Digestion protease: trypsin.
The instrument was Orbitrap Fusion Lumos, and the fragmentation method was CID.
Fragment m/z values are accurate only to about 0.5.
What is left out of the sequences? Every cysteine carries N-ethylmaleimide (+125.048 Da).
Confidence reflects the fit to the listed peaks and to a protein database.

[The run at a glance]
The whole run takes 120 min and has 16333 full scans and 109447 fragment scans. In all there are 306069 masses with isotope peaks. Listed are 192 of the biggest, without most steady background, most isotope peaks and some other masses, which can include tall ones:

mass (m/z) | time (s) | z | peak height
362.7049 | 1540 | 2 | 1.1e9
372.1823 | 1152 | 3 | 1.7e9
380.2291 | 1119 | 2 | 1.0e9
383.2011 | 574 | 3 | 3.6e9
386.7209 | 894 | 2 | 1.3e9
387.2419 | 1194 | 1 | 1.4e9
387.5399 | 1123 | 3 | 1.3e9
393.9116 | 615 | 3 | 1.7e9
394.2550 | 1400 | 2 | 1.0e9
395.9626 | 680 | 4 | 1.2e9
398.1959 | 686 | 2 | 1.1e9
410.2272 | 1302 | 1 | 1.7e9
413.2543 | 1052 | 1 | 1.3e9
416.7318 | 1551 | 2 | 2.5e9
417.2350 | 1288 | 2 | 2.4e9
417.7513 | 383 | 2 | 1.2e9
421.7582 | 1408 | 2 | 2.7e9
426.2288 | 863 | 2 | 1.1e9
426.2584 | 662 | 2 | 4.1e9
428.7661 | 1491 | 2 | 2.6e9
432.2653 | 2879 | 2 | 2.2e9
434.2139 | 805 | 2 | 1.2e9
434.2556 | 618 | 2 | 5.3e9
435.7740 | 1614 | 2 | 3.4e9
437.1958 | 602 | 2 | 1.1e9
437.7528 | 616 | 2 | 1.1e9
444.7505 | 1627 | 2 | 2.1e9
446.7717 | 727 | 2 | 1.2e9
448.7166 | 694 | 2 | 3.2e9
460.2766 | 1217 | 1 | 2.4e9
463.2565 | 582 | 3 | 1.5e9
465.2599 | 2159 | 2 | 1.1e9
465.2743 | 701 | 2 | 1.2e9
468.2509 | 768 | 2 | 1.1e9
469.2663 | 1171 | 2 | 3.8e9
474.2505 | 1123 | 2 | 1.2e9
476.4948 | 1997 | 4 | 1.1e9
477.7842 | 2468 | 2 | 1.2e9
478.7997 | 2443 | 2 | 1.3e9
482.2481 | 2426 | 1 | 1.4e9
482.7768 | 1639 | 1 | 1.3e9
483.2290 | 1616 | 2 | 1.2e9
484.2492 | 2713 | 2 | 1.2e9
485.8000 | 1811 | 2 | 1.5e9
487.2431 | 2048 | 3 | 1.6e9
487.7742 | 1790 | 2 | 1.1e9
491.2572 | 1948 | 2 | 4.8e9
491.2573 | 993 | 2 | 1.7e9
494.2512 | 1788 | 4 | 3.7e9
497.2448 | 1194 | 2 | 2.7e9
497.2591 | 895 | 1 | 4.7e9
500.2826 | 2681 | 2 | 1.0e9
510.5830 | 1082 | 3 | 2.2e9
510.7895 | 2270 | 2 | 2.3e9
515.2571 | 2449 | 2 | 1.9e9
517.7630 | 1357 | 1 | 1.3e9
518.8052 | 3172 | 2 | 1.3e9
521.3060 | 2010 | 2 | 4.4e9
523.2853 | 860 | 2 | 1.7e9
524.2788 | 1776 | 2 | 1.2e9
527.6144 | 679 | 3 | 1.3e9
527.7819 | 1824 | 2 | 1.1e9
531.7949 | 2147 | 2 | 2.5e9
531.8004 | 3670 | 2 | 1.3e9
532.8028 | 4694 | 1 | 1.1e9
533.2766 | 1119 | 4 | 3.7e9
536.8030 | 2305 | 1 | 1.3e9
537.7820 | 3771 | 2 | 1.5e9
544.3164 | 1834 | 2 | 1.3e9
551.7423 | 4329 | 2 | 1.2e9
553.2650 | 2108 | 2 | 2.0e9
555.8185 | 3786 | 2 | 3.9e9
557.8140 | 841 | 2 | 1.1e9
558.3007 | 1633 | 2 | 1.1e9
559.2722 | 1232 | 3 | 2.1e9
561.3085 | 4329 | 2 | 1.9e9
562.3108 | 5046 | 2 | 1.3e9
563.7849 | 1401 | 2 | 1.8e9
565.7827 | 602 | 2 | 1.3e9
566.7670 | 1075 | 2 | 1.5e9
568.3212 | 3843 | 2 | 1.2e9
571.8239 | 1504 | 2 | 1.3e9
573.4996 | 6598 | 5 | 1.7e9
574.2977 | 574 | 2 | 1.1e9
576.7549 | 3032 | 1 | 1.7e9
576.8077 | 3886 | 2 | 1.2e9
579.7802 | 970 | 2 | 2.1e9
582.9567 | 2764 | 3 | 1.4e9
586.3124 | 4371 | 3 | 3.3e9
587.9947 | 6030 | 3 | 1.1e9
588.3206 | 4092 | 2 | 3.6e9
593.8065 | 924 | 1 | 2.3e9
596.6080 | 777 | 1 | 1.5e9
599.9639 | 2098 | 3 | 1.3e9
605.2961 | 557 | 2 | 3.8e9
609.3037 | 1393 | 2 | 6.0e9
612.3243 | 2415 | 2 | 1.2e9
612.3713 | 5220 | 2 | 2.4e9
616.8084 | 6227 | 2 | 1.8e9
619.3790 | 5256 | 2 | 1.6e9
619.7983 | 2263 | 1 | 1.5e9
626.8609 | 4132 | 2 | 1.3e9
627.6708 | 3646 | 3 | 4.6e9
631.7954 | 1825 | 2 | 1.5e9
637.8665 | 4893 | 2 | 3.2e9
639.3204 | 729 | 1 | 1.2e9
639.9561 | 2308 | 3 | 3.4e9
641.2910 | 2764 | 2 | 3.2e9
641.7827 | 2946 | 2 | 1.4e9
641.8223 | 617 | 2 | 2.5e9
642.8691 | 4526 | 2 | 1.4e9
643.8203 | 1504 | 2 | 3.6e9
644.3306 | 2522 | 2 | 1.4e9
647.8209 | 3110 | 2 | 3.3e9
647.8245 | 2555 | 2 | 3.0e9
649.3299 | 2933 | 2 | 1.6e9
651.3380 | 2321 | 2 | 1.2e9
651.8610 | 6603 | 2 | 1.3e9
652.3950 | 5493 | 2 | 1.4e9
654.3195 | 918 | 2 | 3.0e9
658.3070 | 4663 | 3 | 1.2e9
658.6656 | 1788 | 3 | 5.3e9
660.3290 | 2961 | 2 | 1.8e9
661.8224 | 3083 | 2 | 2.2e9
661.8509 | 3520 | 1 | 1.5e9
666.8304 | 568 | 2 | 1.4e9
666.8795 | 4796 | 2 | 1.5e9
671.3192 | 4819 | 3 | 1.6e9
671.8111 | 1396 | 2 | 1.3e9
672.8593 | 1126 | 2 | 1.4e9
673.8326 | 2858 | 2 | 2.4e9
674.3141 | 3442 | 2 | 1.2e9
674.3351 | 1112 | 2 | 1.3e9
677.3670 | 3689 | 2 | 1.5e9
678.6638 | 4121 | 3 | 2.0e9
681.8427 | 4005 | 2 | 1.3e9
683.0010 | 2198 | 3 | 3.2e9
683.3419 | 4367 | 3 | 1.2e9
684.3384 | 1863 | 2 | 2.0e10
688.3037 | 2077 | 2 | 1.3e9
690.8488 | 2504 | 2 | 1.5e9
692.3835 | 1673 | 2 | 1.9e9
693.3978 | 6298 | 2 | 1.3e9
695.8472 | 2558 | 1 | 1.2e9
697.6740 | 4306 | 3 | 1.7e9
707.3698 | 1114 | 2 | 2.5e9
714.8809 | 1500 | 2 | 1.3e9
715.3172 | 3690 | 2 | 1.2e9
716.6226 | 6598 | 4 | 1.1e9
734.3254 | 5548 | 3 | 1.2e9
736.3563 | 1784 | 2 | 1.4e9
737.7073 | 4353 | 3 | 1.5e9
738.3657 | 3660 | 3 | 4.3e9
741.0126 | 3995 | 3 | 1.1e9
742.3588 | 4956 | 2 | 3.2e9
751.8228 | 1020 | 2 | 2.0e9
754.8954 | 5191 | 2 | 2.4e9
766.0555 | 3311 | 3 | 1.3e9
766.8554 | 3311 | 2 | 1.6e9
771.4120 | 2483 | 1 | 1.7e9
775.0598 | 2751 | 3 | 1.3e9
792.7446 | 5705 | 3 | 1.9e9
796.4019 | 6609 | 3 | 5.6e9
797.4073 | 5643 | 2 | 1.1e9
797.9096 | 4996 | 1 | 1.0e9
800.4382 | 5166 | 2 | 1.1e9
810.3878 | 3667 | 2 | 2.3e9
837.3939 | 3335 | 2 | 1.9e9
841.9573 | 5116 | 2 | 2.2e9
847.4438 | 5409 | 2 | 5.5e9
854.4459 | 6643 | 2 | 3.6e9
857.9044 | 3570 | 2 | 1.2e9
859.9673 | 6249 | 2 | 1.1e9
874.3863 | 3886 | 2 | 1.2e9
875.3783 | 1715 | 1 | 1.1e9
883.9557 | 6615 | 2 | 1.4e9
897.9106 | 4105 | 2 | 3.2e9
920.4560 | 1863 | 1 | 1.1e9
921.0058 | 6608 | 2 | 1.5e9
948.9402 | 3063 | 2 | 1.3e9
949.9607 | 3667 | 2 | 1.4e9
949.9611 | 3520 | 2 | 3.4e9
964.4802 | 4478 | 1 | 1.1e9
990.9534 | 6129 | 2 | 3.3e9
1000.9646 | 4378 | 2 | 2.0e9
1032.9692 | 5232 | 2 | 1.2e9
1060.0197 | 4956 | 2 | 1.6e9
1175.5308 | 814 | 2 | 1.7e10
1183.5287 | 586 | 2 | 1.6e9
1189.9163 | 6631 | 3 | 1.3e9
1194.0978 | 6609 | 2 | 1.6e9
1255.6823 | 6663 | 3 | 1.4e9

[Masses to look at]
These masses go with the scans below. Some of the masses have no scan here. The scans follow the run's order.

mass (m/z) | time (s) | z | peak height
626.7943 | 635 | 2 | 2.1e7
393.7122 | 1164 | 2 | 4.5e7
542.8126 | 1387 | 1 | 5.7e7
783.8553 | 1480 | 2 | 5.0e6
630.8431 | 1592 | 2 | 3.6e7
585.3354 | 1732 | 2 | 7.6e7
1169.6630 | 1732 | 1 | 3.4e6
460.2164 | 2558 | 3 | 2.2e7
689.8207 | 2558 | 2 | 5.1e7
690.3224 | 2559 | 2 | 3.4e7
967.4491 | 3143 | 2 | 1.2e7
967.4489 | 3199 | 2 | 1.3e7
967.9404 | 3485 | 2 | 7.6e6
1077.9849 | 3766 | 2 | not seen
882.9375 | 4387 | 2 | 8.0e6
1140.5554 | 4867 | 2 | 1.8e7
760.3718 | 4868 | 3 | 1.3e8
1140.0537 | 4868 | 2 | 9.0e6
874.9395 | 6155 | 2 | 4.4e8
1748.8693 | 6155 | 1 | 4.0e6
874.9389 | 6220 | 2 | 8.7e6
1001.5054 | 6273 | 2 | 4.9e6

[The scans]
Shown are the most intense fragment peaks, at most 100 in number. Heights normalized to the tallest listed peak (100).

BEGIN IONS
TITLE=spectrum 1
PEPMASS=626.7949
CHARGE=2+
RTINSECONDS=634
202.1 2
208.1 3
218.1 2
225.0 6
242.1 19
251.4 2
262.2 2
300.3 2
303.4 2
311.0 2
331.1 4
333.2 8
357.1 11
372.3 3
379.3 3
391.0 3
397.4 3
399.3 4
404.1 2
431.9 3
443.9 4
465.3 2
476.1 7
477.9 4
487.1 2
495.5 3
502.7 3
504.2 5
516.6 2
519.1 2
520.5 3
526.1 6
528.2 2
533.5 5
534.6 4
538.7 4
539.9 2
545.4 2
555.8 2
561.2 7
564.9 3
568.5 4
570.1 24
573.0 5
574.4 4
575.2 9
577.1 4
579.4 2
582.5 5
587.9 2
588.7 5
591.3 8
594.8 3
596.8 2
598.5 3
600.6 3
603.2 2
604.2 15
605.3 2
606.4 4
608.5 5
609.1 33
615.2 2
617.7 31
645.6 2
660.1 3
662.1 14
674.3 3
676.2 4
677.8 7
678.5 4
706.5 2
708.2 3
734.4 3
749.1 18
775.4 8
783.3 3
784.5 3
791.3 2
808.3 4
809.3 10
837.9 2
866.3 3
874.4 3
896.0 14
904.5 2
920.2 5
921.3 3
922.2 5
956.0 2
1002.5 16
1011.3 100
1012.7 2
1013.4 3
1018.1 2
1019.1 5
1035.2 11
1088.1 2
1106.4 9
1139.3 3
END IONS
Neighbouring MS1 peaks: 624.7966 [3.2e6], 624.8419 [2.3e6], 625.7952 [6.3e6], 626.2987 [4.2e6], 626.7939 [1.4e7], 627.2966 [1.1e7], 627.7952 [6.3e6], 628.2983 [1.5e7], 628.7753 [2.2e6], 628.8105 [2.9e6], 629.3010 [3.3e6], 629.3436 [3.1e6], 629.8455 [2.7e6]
Suggested sequence: IQDFSSGNADAK - 99%
Peak identities: 218.1 = y2, 225.0 = b2-NH3, 242.1 = b2, 357.1 = b3, 404.1 = y4, 476.1 = a4, 487.1 = b4-NH3, 504.2 = b4, 570.1 = y11^2, 575.2 = y6, 591.3 = b5, 617.7 = precursor-H2O^2, 662.1 = y7, 749.1 = y8, 896.0 = y9, 920.2 = b9, 921.3 = b9 isotope, 1011.3 = y10, 1035.2 = b10, 1106.4 = b11, 1139.3 = y11

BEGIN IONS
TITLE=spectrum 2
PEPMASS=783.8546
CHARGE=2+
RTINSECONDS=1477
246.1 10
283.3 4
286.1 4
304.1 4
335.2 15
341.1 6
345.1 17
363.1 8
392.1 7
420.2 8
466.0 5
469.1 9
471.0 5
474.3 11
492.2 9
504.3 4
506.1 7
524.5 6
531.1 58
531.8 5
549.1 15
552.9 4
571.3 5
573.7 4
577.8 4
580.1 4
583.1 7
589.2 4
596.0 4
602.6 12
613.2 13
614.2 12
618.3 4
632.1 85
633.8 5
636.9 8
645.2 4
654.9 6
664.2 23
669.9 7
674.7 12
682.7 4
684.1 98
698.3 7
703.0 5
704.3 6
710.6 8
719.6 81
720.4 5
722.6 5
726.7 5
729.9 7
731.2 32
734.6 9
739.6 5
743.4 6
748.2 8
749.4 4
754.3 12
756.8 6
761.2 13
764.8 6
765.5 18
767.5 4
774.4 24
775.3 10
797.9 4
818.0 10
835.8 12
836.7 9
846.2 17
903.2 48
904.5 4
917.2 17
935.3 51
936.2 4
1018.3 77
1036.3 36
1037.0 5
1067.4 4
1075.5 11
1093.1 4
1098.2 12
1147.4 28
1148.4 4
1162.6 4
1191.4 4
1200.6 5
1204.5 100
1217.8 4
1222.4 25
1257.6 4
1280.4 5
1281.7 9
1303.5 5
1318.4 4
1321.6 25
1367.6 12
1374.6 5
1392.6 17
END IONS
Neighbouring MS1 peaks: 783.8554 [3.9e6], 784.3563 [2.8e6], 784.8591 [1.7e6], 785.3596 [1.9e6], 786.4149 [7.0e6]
Suggested sequence: GAAYGEDGDVTGEVAR - 99%
Peak identities: 246.1 = y2, 345.1 = y3, 363.1 = b4, 392.1 = a5, 420.2 = b5, 474.3 = y4, 531.1 = y5, 549.1 = b6, 602.6 = y12^2, 632.1 = y6, 664.2 = b7, 684.1 = y13^2, 719.6 = y14^2, 731.2 = y7, 818.0 = b9-H2O, 846.2 = y8, 903.2 = y9, 917.2 = b10-H2O, 935.3 = b10, 936.2 = b10 isotope, 1018.3 = y10, 1036.3 = b11, 1147.4 = y11, 1148.4 = y11 isotope, 1204.5 = y12, 1222.4 = b13, 1303.5 = b14-H2O, 1321.6 = b14, 1367.6 = y13, 1374.6 = b15-H2O, 1392.6 = b15

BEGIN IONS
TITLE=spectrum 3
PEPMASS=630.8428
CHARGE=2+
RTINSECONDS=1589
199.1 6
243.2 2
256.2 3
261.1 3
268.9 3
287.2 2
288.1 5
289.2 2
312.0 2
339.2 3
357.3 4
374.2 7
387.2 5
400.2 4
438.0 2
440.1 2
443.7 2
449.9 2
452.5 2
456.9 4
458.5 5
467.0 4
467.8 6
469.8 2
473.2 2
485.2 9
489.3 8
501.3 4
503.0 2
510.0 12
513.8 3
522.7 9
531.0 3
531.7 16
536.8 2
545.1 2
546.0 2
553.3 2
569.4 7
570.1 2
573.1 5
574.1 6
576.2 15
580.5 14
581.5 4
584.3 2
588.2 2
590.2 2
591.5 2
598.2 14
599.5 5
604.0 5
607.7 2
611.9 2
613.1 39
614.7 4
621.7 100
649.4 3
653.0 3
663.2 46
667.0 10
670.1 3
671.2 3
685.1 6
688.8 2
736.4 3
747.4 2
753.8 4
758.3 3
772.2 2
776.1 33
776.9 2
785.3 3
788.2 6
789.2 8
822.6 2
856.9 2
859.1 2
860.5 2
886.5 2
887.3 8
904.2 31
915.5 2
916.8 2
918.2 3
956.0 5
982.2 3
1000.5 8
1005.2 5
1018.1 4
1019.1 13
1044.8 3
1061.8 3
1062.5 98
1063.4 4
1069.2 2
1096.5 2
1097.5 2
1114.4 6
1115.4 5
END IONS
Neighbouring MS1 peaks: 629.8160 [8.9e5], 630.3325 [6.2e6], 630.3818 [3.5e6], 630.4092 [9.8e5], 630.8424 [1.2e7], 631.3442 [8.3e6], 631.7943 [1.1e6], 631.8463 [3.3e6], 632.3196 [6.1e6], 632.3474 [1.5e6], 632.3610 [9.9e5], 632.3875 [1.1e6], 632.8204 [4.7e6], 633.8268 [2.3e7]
Suggested sequence: VVGTQLSSDLNK - 99%
Peak identities: 199.1 = b2, 256.2 = b3, 261.1 = y2, 339.2 = b4-H2O, 374.2 = y3, 485.2 = b5, 522.7 = y10-H2O^2, 531.7 = y10^2, 576.2 = y5, 598.2 = b6, 621.7 = precursor-H2O^2, 663.2 = y6, 758.3 = y7-H2O, 776.1 = y7, 776.9 = y7 isotope, 904.2 = y8, 1000.5 = b10, 1062.5 = y10, 1063.4 = y10 isotope, 1097.5 = b11-NH3, 1114.4 = b11, 1115.4 = b11 isotope

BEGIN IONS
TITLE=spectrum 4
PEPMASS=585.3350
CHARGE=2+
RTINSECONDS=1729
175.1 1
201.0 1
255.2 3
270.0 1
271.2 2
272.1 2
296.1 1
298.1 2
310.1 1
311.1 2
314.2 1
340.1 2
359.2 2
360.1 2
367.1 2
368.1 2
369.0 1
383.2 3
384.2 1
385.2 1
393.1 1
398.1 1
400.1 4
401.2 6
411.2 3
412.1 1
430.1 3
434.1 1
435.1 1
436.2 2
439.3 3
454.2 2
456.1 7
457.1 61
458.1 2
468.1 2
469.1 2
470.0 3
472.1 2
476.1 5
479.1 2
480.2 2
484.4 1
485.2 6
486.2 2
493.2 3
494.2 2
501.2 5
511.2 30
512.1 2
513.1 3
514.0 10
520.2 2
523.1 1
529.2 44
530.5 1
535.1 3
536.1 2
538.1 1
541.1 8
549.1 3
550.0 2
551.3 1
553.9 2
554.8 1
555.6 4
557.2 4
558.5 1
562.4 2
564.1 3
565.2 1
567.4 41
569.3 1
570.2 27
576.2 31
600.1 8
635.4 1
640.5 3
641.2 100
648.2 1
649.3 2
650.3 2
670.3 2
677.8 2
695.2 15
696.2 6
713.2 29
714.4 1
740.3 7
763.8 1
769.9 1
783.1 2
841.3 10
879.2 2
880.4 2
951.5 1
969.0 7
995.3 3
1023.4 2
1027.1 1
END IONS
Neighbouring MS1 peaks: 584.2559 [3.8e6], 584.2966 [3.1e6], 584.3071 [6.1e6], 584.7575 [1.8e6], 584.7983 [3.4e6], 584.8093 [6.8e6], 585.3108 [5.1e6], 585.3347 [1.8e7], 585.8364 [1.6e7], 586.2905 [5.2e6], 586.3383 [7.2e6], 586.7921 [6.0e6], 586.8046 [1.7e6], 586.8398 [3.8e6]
Suggested sequence: LSQTVALPGQR - 99%
Peak identities: 311.1 = b3-H2O, 430.1 = b4, 457.1 = y4, 458.1 = y4 isotope, 485.2 = y9^2, 501.2 = a5, 511.2 = b5-H2O, 512.1 = b5-H2O isotope, 529.2 = b5, 570.2 = y5, 576.2 = precursor-H2O^2, 600.1 = b6, 641.2 = y6, 695.2 = b7-H2O, 713.2 = b7, 714.4 = b7 isotope, 740.3 = y7, 841.3 = y8, 995.3 = b10

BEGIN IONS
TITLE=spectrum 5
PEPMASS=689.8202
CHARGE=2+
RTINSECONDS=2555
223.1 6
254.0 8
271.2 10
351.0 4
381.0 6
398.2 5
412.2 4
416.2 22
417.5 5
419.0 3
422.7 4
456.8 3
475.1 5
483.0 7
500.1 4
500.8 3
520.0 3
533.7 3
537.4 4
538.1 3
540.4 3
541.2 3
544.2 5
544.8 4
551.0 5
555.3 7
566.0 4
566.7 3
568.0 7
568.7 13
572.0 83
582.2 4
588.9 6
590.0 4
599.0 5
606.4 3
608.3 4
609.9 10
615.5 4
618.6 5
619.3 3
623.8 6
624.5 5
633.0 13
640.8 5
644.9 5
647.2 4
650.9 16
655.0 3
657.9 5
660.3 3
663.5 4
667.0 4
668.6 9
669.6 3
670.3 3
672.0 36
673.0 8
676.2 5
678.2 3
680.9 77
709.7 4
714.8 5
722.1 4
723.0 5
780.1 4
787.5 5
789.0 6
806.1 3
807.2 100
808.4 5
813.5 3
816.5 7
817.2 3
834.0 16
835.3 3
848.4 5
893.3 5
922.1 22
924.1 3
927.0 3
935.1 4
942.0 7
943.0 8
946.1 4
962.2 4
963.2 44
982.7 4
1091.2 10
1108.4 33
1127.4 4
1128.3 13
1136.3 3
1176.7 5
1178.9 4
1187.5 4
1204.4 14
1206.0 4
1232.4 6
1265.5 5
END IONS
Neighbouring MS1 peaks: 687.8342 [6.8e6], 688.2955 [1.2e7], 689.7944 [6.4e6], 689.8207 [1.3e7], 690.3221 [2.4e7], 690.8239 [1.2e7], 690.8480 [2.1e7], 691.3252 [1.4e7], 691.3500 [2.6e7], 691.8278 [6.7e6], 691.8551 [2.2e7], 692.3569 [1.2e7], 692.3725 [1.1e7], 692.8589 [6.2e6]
Suggested sequence: NRWDMMEQLR - 99%
Peak identities: 254.0 = b2-NH3, 416.2 = y3, 572.0 = b4, 633.0 = y9^2, 676.2 = y5, 680.9 = precursor-H2O^2, 807.2 = y6, 834.0 = b6, 922.1 = y7, 946.1 = b7-NH3, 963.2 = b7, 1091.2 = b8, 1108.4 = y8, 1204.4 = b9

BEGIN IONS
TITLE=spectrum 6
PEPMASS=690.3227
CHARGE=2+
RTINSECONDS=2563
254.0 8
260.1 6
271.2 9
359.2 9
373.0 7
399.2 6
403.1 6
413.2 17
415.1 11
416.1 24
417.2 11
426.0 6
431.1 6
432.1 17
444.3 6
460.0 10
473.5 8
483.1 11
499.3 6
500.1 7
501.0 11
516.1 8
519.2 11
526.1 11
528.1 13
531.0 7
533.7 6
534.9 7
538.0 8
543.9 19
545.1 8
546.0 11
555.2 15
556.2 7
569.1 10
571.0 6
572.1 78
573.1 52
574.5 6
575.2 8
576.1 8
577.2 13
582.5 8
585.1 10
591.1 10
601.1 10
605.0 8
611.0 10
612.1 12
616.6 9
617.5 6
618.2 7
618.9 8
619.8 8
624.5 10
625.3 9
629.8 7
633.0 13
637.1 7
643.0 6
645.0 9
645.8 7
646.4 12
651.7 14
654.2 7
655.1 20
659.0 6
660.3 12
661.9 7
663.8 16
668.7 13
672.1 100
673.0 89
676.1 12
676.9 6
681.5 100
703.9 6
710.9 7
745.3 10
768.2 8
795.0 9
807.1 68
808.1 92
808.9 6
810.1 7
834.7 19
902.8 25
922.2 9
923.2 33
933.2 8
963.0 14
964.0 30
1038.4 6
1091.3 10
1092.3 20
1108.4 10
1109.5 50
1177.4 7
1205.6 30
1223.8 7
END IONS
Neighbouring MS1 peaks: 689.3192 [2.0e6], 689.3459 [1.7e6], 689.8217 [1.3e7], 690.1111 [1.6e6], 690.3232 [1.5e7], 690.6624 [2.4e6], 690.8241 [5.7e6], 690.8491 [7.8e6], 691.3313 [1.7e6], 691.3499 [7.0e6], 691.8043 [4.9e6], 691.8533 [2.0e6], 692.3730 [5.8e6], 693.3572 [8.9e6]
Suggested sequence: NRWDMMEQLR as its M+1 isotope - 98%
Peak identities: 254.0 = b2-NH3, 271.2 = b2 or y2-NH3, 399.2 = y3-NH3, 416.1 = y3, 528.1 = y4-NH3, 555.2 = b4-NH3, 556.2 = b4-NH3 isotope, 572.1 = b4, 633.0 = y9^2, 676.1 = y5, 676.9 = y5 isotope, 681.5 = precursor-NH3^2, 807.1 = y6, 922.2 = y7, 1091.3 = b8, 1108.4 = y8

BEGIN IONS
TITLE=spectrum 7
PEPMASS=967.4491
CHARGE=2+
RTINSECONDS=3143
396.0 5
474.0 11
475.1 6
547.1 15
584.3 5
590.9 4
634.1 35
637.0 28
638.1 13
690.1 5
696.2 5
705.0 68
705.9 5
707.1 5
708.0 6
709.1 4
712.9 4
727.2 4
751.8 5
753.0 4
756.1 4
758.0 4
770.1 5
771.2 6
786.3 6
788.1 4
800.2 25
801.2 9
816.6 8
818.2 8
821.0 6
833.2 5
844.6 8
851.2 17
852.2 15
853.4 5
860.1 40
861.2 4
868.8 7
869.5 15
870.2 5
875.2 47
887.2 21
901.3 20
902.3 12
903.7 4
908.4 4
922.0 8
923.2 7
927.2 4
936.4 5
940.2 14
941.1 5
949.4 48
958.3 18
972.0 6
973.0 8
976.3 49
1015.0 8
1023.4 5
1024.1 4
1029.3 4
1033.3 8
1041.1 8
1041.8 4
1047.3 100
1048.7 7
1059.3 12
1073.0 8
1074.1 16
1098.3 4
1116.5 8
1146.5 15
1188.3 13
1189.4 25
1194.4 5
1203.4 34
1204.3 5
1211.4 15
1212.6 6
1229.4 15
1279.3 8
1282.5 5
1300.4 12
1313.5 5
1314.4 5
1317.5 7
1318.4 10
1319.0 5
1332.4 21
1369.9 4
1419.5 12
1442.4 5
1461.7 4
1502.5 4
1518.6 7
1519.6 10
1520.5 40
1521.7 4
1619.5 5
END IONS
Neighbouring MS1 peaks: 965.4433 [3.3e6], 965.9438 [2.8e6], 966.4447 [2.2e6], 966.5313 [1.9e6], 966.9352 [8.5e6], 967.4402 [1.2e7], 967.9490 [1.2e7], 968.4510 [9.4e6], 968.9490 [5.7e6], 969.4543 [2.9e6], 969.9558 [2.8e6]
Suggested sequence: TLSNGEEGVATGIASCSGR - 99%
Peak identities: 547.1 = y4, 634.1 = y5, 705.0 = y6, 705.9 = y6 isotope, 770.1 = b8-H2O, 771.2 = b8-NH3, 788.1 = b8, 800.2 = y7-H2O, 818.2 = y7, 851.2 = y17-H2O^2, 860.1 = y17^2, 875.2 = y8, 887.2 = b9, 940.2 = b10-H2O, 976.3 = y9, 1029.3 = y10-H2O, 1047.3 = y10, 1059.3 = b11, 1098.3 = b12-H2O, 1116.5 = b12, 1146.5 = y11, 1203.4 = y12, 1204.3 = y12 isotope, 1211.4 = b13-H2O, 1212.6 = b13-H2O isotope, 1229.4 = b13, 1282.5 = b14-H2O, 1300.4 = b14, 1314.4 = y13-H2O, 1332.4 = y13, 1518.6 = y15

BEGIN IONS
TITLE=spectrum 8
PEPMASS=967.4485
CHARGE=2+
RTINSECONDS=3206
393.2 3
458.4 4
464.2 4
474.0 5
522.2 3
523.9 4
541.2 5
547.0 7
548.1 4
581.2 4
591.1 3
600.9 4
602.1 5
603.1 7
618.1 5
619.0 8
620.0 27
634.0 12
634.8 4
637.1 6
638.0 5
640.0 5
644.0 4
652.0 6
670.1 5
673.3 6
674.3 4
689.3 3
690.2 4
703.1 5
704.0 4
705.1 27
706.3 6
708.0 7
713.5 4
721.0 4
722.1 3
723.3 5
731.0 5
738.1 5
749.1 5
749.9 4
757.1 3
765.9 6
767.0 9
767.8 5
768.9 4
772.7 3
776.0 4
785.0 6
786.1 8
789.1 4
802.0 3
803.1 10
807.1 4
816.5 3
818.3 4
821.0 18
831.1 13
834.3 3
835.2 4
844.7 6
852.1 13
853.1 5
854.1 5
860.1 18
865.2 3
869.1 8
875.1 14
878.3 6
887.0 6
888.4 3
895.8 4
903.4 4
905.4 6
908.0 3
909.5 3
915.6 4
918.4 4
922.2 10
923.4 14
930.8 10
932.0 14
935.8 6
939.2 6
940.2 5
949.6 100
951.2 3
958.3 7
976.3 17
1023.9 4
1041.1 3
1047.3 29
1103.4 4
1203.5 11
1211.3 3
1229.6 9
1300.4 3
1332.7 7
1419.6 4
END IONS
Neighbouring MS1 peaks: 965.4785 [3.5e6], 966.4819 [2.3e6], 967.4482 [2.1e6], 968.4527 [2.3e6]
Same precursor as scan 7. Recurring here: scan 7's y5, y6, y7, y8, y9, y10, y12 and y17^2.
Suggested sequence: TLSNGEEGVATGIASCSGR - 99%
Peak identities: 547.0 = y4, 634.0 = y5, 634.8 = y5 isotope, 703.1 = a7, 705.1 = y6, 818.3 = y7, 860.1 = y17^2, 875.1 = y8, 976.3 = y9, 1047.3 = y10, 1203.5 = y12, 1229.6 = b13, 1300.4 = b14

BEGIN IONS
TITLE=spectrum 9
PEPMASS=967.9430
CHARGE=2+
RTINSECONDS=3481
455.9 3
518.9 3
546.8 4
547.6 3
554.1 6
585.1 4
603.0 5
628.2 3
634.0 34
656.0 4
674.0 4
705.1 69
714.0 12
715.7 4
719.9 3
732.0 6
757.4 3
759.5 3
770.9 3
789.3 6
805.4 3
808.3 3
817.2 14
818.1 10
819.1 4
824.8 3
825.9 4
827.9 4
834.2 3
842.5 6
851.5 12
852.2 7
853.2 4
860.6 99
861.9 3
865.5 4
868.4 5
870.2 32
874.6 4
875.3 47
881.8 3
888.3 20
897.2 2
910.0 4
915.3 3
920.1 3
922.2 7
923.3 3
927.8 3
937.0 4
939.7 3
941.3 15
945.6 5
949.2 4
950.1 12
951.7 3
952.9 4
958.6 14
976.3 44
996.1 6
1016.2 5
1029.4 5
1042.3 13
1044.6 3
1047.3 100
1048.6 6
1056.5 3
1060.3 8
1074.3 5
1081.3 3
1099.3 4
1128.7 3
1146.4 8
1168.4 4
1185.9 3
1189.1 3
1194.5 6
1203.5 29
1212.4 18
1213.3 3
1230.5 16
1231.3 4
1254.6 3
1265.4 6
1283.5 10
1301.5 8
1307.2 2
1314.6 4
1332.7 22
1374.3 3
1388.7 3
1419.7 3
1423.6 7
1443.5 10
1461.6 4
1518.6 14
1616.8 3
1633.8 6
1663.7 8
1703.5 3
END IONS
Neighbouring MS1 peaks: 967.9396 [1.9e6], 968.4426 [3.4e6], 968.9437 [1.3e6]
Against scan 7, this peptide measures about 0.99 Da heavier. The peaks in common include that scan's y5, y6, y8, y9, y10, y11, y12 and y15.
Suggested sequence: TLSN(+0.98)GEEGVATGIASCSGR - 98%
Peak identities: 585.1 = b6-H2O, 634.0 = y5, 705.1 = y6, 714.0 = b7-H2O, 789.3 = b8, 817.2 = y16^2, 860.6 = y17^2, 870.2 = b9-H2O, 875.3 = y8, 888.3 = b9, 941.3 = b10-H2O, 958.6 = precursor-H2O^2, 976.3 = y9, 1029.4 = y10-H2O, 1042.3 = b11-H2O, 1047.3 = y10, 1060.3 = b11, 1099.3 = b12-H2O, 1146.4 = y11, 1203.5 = y12, 1212.4 = b13-H2O, 1213.3 = b13-H2O isotope, 1230.5 = b13, 1283.5 = b14-H2O, 1301.5 = b14, 1388.7 = b15, 1443.5 = y14-H2O, 1518.6 = y15

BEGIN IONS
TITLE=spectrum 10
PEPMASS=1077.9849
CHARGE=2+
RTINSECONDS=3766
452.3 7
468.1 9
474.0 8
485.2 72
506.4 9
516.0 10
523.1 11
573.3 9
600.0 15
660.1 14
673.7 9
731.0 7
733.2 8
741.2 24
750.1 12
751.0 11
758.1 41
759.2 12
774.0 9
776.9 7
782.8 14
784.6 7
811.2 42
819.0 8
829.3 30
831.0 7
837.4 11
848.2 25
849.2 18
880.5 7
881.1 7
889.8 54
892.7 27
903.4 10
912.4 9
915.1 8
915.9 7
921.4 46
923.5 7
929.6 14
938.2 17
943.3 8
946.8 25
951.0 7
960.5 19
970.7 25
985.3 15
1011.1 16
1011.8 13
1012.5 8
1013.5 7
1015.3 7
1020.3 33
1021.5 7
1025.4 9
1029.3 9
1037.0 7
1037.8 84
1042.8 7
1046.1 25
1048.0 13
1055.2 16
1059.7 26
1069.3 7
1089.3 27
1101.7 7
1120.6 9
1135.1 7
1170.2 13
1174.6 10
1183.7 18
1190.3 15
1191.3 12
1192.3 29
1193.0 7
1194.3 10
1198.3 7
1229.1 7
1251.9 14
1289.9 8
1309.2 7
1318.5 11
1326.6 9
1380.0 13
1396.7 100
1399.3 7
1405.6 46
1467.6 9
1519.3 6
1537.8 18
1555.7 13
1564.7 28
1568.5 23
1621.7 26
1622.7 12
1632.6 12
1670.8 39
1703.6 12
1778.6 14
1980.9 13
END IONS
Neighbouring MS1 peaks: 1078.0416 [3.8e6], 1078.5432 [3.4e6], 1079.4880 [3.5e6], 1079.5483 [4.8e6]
Suggested sequence: DFNPIYSQTEWNHAYNR - 99%
Peak identities: 452.3 = y3, 474.0 = b4, 523.1 = y4, 660.1 = y5 or y10^2, 733.2 = b6-NH3, 750.1 = b6, 784.6 = y12^2, 837.4 = b7, 889.8 = y14^2, 943.3 = y7-NH3, 960.5 = y7, 1020.3 = y16^2, 1089.3 = y8, 1190.3 = y9, 1191.3 = y9 isotope, 1318.5 = y10, 1405.6 = y11, 1568.5 = y12, 1632.6 = b13, 1703.6 = b14, 1778.6 = y14, 1980.9 = b16

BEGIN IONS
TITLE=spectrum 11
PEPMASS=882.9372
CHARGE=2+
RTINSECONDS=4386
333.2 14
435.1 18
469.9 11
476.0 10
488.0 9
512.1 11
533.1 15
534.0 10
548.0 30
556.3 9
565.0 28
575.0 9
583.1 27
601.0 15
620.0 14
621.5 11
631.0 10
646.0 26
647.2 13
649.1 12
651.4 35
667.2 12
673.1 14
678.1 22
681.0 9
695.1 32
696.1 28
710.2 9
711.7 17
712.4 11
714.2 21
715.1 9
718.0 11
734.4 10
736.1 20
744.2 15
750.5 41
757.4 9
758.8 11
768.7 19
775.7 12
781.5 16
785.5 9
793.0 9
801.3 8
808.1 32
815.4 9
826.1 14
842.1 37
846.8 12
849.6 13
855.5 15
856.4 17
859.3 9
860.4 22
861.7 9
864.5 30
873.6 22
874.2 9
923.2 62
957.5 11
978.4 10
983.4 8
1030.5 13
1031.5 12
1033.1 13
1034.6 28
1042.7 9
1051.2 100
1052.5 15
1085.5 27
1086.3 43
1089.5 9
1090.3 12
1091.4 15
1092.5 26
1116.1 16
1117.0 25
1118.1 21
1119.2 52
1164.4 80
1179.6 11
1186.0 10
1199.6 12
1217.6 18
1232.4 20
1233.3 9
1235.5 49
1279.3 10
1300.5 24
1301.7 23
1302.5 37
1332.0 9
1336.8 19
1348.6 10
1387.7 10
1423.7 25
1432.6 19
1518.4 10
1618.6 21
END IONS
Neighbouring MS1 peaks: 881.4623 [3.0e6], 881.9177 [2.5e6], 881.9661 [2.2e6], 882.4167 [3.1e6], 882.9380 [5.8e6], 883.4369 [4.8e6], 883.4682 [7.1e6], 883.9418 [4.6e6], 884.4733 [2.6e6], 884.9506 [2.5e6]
Suggested sequence: EVISTAIQDIM(+15.99)SGAGEK - 99%
Peak identities: 512.1 = b5-H2O, 548.0 = y6, 583.1 = b6-H2O, 601.0 = b6, 695.1 = y7, 714.2 = b7, 715.1 = b7 isotope, 768.7 = y15^2, 808.1 = y8, 923.2 = y9, 1051.2 = y10, 1164.4 = y11, 1235.5 = y12, 1432.6 = b14, 1618.6 = b16

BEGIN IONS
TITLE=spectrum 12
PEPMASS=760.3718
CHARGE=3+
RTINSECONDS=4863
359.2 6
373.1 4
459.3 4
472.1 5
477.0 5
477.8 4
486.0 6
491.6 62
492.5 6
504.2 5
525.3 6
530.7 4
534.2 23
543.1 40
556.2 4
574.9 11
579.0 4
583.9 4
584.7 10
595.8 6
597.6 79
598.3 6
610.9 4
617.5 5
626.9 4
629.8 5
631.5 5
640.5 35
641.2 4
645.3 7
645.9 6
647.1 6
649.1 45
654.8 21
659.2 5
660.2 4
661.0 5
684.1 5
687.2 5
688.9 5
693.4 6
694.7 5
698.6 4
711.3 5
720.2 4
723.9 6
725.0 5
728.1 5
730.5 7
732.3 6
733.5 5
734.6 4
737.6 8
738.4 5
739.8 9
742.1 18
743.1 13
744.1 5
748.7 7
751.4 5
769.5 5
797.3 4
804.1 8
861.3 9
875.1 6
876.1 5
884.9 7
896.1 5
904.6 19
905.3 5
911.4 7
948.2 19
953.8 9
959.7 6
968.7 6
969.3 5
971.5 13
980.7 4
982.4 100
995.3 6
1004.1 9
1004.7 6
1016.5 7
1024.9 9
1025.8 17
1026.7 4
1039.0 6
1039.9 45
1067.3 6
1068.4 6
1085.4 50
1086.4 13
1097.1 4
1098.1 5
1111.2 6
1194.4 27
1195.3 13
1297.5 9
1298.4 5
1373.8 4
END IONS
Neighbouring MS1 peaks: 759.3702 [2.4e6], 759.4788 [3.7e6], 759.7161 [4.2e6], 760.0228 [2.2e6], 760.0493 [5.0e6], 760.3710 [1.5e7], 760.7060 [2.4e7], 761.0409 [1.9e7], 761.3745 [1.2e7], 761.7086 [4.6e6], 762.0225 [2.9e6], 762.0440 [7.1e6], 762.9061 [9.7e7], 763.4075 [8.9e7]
Suggested sequence: ALMRPIDSSNPDPFYADLEK - 98%
Peak identities: 472.1 = b4, 491.6 = y8^2, 504.2 = y4, 534.2 = b10-H2O^2, 543.1 = b10^2, 597.6 = y10^2, 640.5 = b12-H2O^2, 649.1 = b12^2, 654.8 = y11^2, 742.1 = y13^2, 797.3 = b7, 904.6 = y16^2, 971.5 = b9, 982.4 = y8, 1085.4 = b10, 1086.4 = b10 isotope, 1194.4 = y10, 1195.3 = y10 isotope, 1297.5 = b12, 1298.4 = b12 isotope

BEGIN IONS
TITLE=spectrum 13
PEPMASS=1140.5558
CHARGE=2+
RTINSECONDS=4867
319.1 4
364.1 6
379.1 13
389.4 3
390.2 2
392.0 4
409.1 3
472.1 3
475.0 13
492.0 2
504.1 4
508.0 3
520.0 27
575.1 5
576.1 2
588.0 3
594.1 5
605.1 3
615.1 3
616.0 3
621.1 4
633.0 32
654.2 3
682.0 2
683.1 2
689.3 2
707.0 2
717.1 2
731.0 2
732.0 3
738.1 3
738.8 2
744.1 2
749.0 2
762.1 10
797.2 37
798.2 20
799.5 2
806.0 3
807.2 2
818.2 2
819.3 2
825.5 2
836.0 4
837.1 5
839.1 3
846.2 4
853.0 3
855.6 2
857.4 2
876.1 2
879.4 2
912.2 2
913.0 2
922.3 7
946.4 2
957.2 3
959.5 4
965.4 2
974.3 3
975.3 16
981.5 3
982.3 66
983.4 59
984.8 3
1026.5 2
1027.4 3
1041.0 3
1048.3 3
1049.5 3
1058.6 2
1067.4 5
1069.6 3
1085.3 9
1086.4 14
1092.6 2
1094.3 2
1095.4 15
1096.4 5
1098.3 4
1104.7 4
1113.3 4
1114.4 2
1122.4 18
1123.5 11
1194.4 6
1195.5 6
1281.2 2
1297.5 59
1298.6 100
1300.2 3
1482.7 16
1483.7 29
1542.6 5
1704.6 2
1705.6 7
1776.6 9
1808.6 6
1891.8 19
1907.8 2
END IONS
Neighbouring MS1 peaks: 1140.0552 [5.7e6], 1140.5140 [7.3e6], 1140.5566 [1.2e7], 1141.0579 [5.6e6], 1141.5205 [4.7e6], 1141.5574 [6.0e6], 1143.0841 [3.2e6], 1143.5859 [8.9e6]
Against scan 12, this peptide measures about 1.00 Da heavier. Recurring here: scan 12's b4, b7, y4, y8 and y10.
Suggested sequence: ALMRPIDSSN(+0.98)PDPFYADLEK - 85%
Peak identities: 472.1 = b4, 504.1 = y4, 575.1 = y5, 576.1 = y5 isotope, 654.2 = a6, 738.1 = y6, 797.2 = b7, 798.2 = b7 isotope, 965.4 = y8-NH3, 982.3 = y8, 1086.4 = b10, 1194.4 = y10, 1195.5 = y10 isotope, 1298.6 = b12, 1483.7 = y13, 1542.6 = b14, 1705.6 = b15, 1776.6 = b16, 1808.6 = y16, 1891.8 = b17

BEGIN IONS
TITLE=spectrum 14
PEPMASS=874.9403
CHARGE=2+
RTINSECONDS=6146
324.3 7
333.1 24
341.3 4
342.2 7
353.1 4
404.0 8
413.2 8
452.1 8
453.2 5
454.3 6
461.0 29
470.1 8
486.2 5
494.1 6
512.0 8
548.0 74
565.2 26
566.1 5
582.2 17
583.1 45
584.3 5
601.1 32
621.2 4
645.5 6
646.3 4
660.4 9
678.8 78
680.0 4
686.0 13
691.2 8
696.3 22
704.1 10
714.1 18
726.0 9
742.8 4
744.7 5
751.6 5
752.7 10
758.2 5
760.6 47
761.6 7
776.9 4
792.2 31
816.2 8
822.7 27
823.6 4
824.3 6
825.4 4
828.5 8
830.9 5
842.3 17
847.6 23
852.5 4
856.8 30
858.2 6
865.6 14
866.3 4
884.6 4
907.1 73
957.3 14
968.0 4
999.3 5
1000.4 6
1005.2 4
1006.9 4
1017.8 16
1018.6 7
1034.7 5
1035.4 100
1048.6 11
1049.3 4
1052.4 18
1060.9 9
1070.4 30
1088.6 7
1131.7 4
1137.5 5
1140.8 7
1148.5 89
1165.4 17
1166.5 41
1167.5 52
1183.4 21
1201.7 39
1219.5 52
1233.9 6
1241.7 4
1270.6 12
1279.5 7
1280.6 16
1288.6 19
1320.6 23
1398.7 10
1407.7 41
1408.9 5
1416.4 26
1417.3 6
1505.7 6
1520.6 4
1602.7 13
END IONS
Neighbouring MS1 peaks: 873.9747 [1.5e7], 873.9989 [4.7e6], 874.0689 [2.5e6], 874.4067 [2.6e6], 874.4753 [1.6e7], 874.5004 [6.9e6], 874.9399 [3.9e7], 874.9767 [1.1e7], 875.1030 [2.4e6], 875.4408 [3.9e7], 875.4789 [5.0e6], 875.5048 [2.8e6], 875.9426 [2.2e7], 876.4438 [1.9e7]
Relative to scan 11, the neutral mass is about 15.99 Da lighter. Recurring here: scan 11's b6, b7 and y6. Moved by the same mass: scan 11's b14 to 1416.4, b16 to 1602.7, y7 to 678.8, y8 to 792.2, y9 to 907.1.
Suggested sequence: EVISTAIQDIMSGAGEK - 99%
Peak identities: 333.1 = y3, 404.0 = y4, 454.3 = y9^2, 461.0 = y5, 512.0 = b5-H2O, 548.0 = y6, 583.1 = b6-H2O, 601.1 = b6, 678.8 = y7, 680.0 = y7 isotope, 696.3 = b7-H2O, 704.1 = y14^2, 714.1 = b7, 760.6 = y15^2, 792.2 = y8, 824.3 = b8-H2O, 825.4 = b8-H2O isotope, 842.3 = b8, 865.6 = precursor-H2O^2, 907.1 = y9, 957.3 = b9, 1035.4 = y10, 1052.4 = b10-H2O, 1070.4 = b10, 1148.5 = y11, 1183.4 = b11-H2O, 1201.7 = b11, 1219.5 = y12, 1270.6 = b12-H2O, 1288.6 = b12, 1320.6 = y13, 1398.7 = b14-H2O, 1407.7 = y14, 1416.4 = b14, 1417.3 = b14 isotope, 1520.6 = y15, 1602.7 = b16

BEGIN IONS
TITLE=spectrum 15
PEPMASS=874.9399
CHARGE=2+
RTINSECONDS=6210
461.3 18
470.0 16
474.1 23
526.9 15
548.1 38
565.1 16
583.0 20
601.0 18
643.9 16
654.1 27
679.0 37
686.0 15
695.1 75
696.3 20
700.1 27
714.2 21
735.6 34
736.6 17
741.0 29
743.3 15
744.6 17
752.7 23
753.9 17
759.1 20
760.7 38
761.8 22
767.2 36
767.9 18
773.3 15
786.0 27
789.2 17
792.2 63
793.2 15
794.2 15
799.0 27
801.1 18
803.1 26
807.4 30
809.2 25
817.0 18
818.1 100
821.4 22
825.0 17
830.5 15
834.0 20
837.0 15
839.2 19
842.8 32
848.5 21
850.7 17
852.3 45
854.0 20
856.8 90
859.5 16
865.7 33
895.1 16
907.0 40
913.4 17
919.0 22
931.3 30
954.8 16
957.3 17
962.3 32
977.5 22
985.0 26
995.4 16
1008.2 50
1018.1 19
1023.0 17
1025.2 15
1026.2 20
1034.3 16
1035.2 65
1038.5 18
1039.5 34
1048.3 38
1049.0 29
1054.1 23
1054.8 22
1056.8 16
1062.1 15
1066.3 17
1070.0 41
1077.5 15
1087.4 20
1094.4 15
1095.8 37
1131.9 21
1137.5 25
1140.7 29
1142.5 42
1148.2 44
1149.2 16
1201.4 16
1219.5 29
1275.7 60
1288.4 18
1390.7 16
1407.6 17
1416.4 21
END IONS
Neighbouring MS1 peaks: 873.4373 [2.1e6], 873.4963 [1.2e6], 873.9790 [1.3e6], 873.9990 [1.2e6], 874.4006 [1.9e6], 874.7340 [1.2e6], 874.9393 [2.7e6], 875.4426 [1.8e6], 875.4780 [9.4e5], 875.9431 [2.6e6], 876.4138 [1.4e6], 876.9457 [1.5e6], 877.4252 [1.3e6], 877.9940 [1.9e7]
The same precursor as scan 14. The peaks in common include that scan's y7, y8, y9, y10, y11, y12, y14 and y15^2.
Suggested sequence: EVISTAIQDIMSGAGEK - 99%
Peak identities: 548.1 = y6, 583.0 = b6-H2O, 601.0 = b6, 679.0 = y7, 714.2 = b7, 760.7 = y15^2, 792.2 = y8, 793.2 = y8 isotope, 865.7 = precursor-H2O^2, 907.0 = y9, 957.3 = b9, 1035.2 = y10, 1148.2 = y11, 1149.2 = y11 isotope, 1201.4 = b11, 1219.5 = y12, 1288.4 = b12, 1407.6 = y14, 1416.4 = b14

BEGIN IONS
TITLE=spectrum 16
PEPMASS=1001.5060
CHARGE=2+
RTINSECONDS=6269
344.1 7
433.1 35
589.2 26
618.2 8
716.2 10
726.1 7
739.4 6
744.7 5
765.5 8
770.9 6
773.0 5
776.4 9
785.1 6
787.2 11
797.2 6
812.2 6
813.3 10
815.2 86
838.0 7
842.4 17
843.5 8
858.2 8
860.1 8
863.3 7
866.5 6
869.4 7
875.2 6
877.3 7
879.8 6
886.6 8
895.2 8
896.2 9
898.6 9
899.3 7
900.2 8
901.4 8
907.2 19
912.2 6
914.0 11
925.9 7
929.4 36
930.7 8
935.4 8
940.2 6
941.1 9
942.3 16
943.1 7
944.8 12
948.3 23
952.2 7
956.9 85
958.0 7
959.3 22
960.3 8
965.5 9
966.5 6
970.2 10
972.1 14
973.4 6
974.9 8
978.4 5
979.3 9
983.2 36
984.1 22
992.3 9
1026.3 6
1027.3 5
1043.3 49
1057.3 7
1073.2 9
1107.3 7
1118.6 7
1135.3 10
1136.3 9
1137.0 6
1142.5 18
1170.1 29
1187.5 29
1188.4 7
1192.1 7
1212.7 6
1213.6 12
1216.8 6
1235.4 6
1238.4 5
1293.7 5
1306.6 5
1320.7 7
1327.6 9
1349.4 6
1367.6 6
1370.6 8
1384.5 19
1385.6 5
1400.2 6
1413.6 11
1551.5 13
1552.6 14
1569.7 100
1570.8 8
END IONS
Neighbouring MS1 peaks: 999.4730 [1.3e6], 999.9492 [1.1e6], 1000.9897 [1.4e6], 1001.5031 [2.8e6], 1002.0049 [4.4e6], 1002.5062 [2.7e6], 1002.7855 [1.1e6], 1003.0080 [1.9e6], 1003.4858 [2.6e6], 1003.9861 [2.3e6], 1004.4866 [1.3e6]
Suggested sequence: EIDFLGNAVNNPERPFVA - 99%
Peak identities: 433.1 = y4, 589.2 = y5, 618.2 = b5, 815.2 = y7, 842.4 = b8-H2O, 843.5 = b8-H2O isotope, 929.4 = y8, 942.3 = b9-NH3, 956.9 = b17^2, 959.3 = b9, 960.3 = b9 isotope, 992.3 = precursor-H2O^2, 1043.3 = y9, 1142.5 = y10, 1187.5 = b11, 1188.4 = b11 isotope, 1213.6 = y11, 1327.6 = y12, 1367.6 = y13-NH3, 1384.5 = y13, 1413.6 = b13, 1552.6 = b14-NH3, 1569.7 = b14, 1570.8 = b14 isotope

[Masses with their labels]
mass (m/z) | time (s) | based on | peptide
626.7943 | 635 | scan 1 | IQDFSSGNADAK
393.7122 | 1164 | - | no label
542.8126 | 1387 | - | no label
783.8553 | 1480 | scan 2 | GAAYGEDGDVTGEVAR
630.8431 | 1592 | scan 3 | VVGTQLSSDLNK
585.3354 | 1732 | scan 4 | LSQTVALPGQR
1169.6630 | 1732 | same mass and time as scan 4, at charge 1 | LSQTVALPGQR
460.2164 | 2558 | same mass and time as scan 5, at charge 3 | NRWDMMEQLR
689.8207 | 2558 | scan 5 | NRWDMMEQLR
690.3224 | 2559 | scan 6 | NRWDMMEQLR as its M+1 isotope
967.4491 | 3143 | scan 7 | TLSNGEEGVATGIASCSGR
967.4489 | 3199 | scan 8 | TLSNGEEGVATGIASCSGR
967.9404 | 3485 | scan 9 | TLSN(+0.98)GEEGVATGIASCSGR
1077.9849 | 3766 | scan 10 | DFNPIYSQTEWNHAYNR
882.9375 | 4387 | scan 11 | EVISTAIQDIM(+15.99)SGAGEK
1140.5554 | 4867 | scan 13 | ALMRPIDSSN(+0.98)PDPFYADLEK
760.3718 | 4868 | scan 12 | ALMRPIDSSNPDPFYADLEK
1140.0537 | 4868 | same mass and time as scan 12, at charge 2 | ALMRPIDSSNPDPFYADLEK
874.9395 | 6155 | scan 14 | EVISTAIQDIMSGAGEK
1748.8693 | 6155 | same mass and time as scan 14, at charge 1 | EVISTAIQDIMSGAGEK
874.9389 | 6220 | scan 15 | EVISTAIQDIMSGAGEK
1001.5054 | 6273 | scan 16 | EIDFLGNAVNNPERPFVA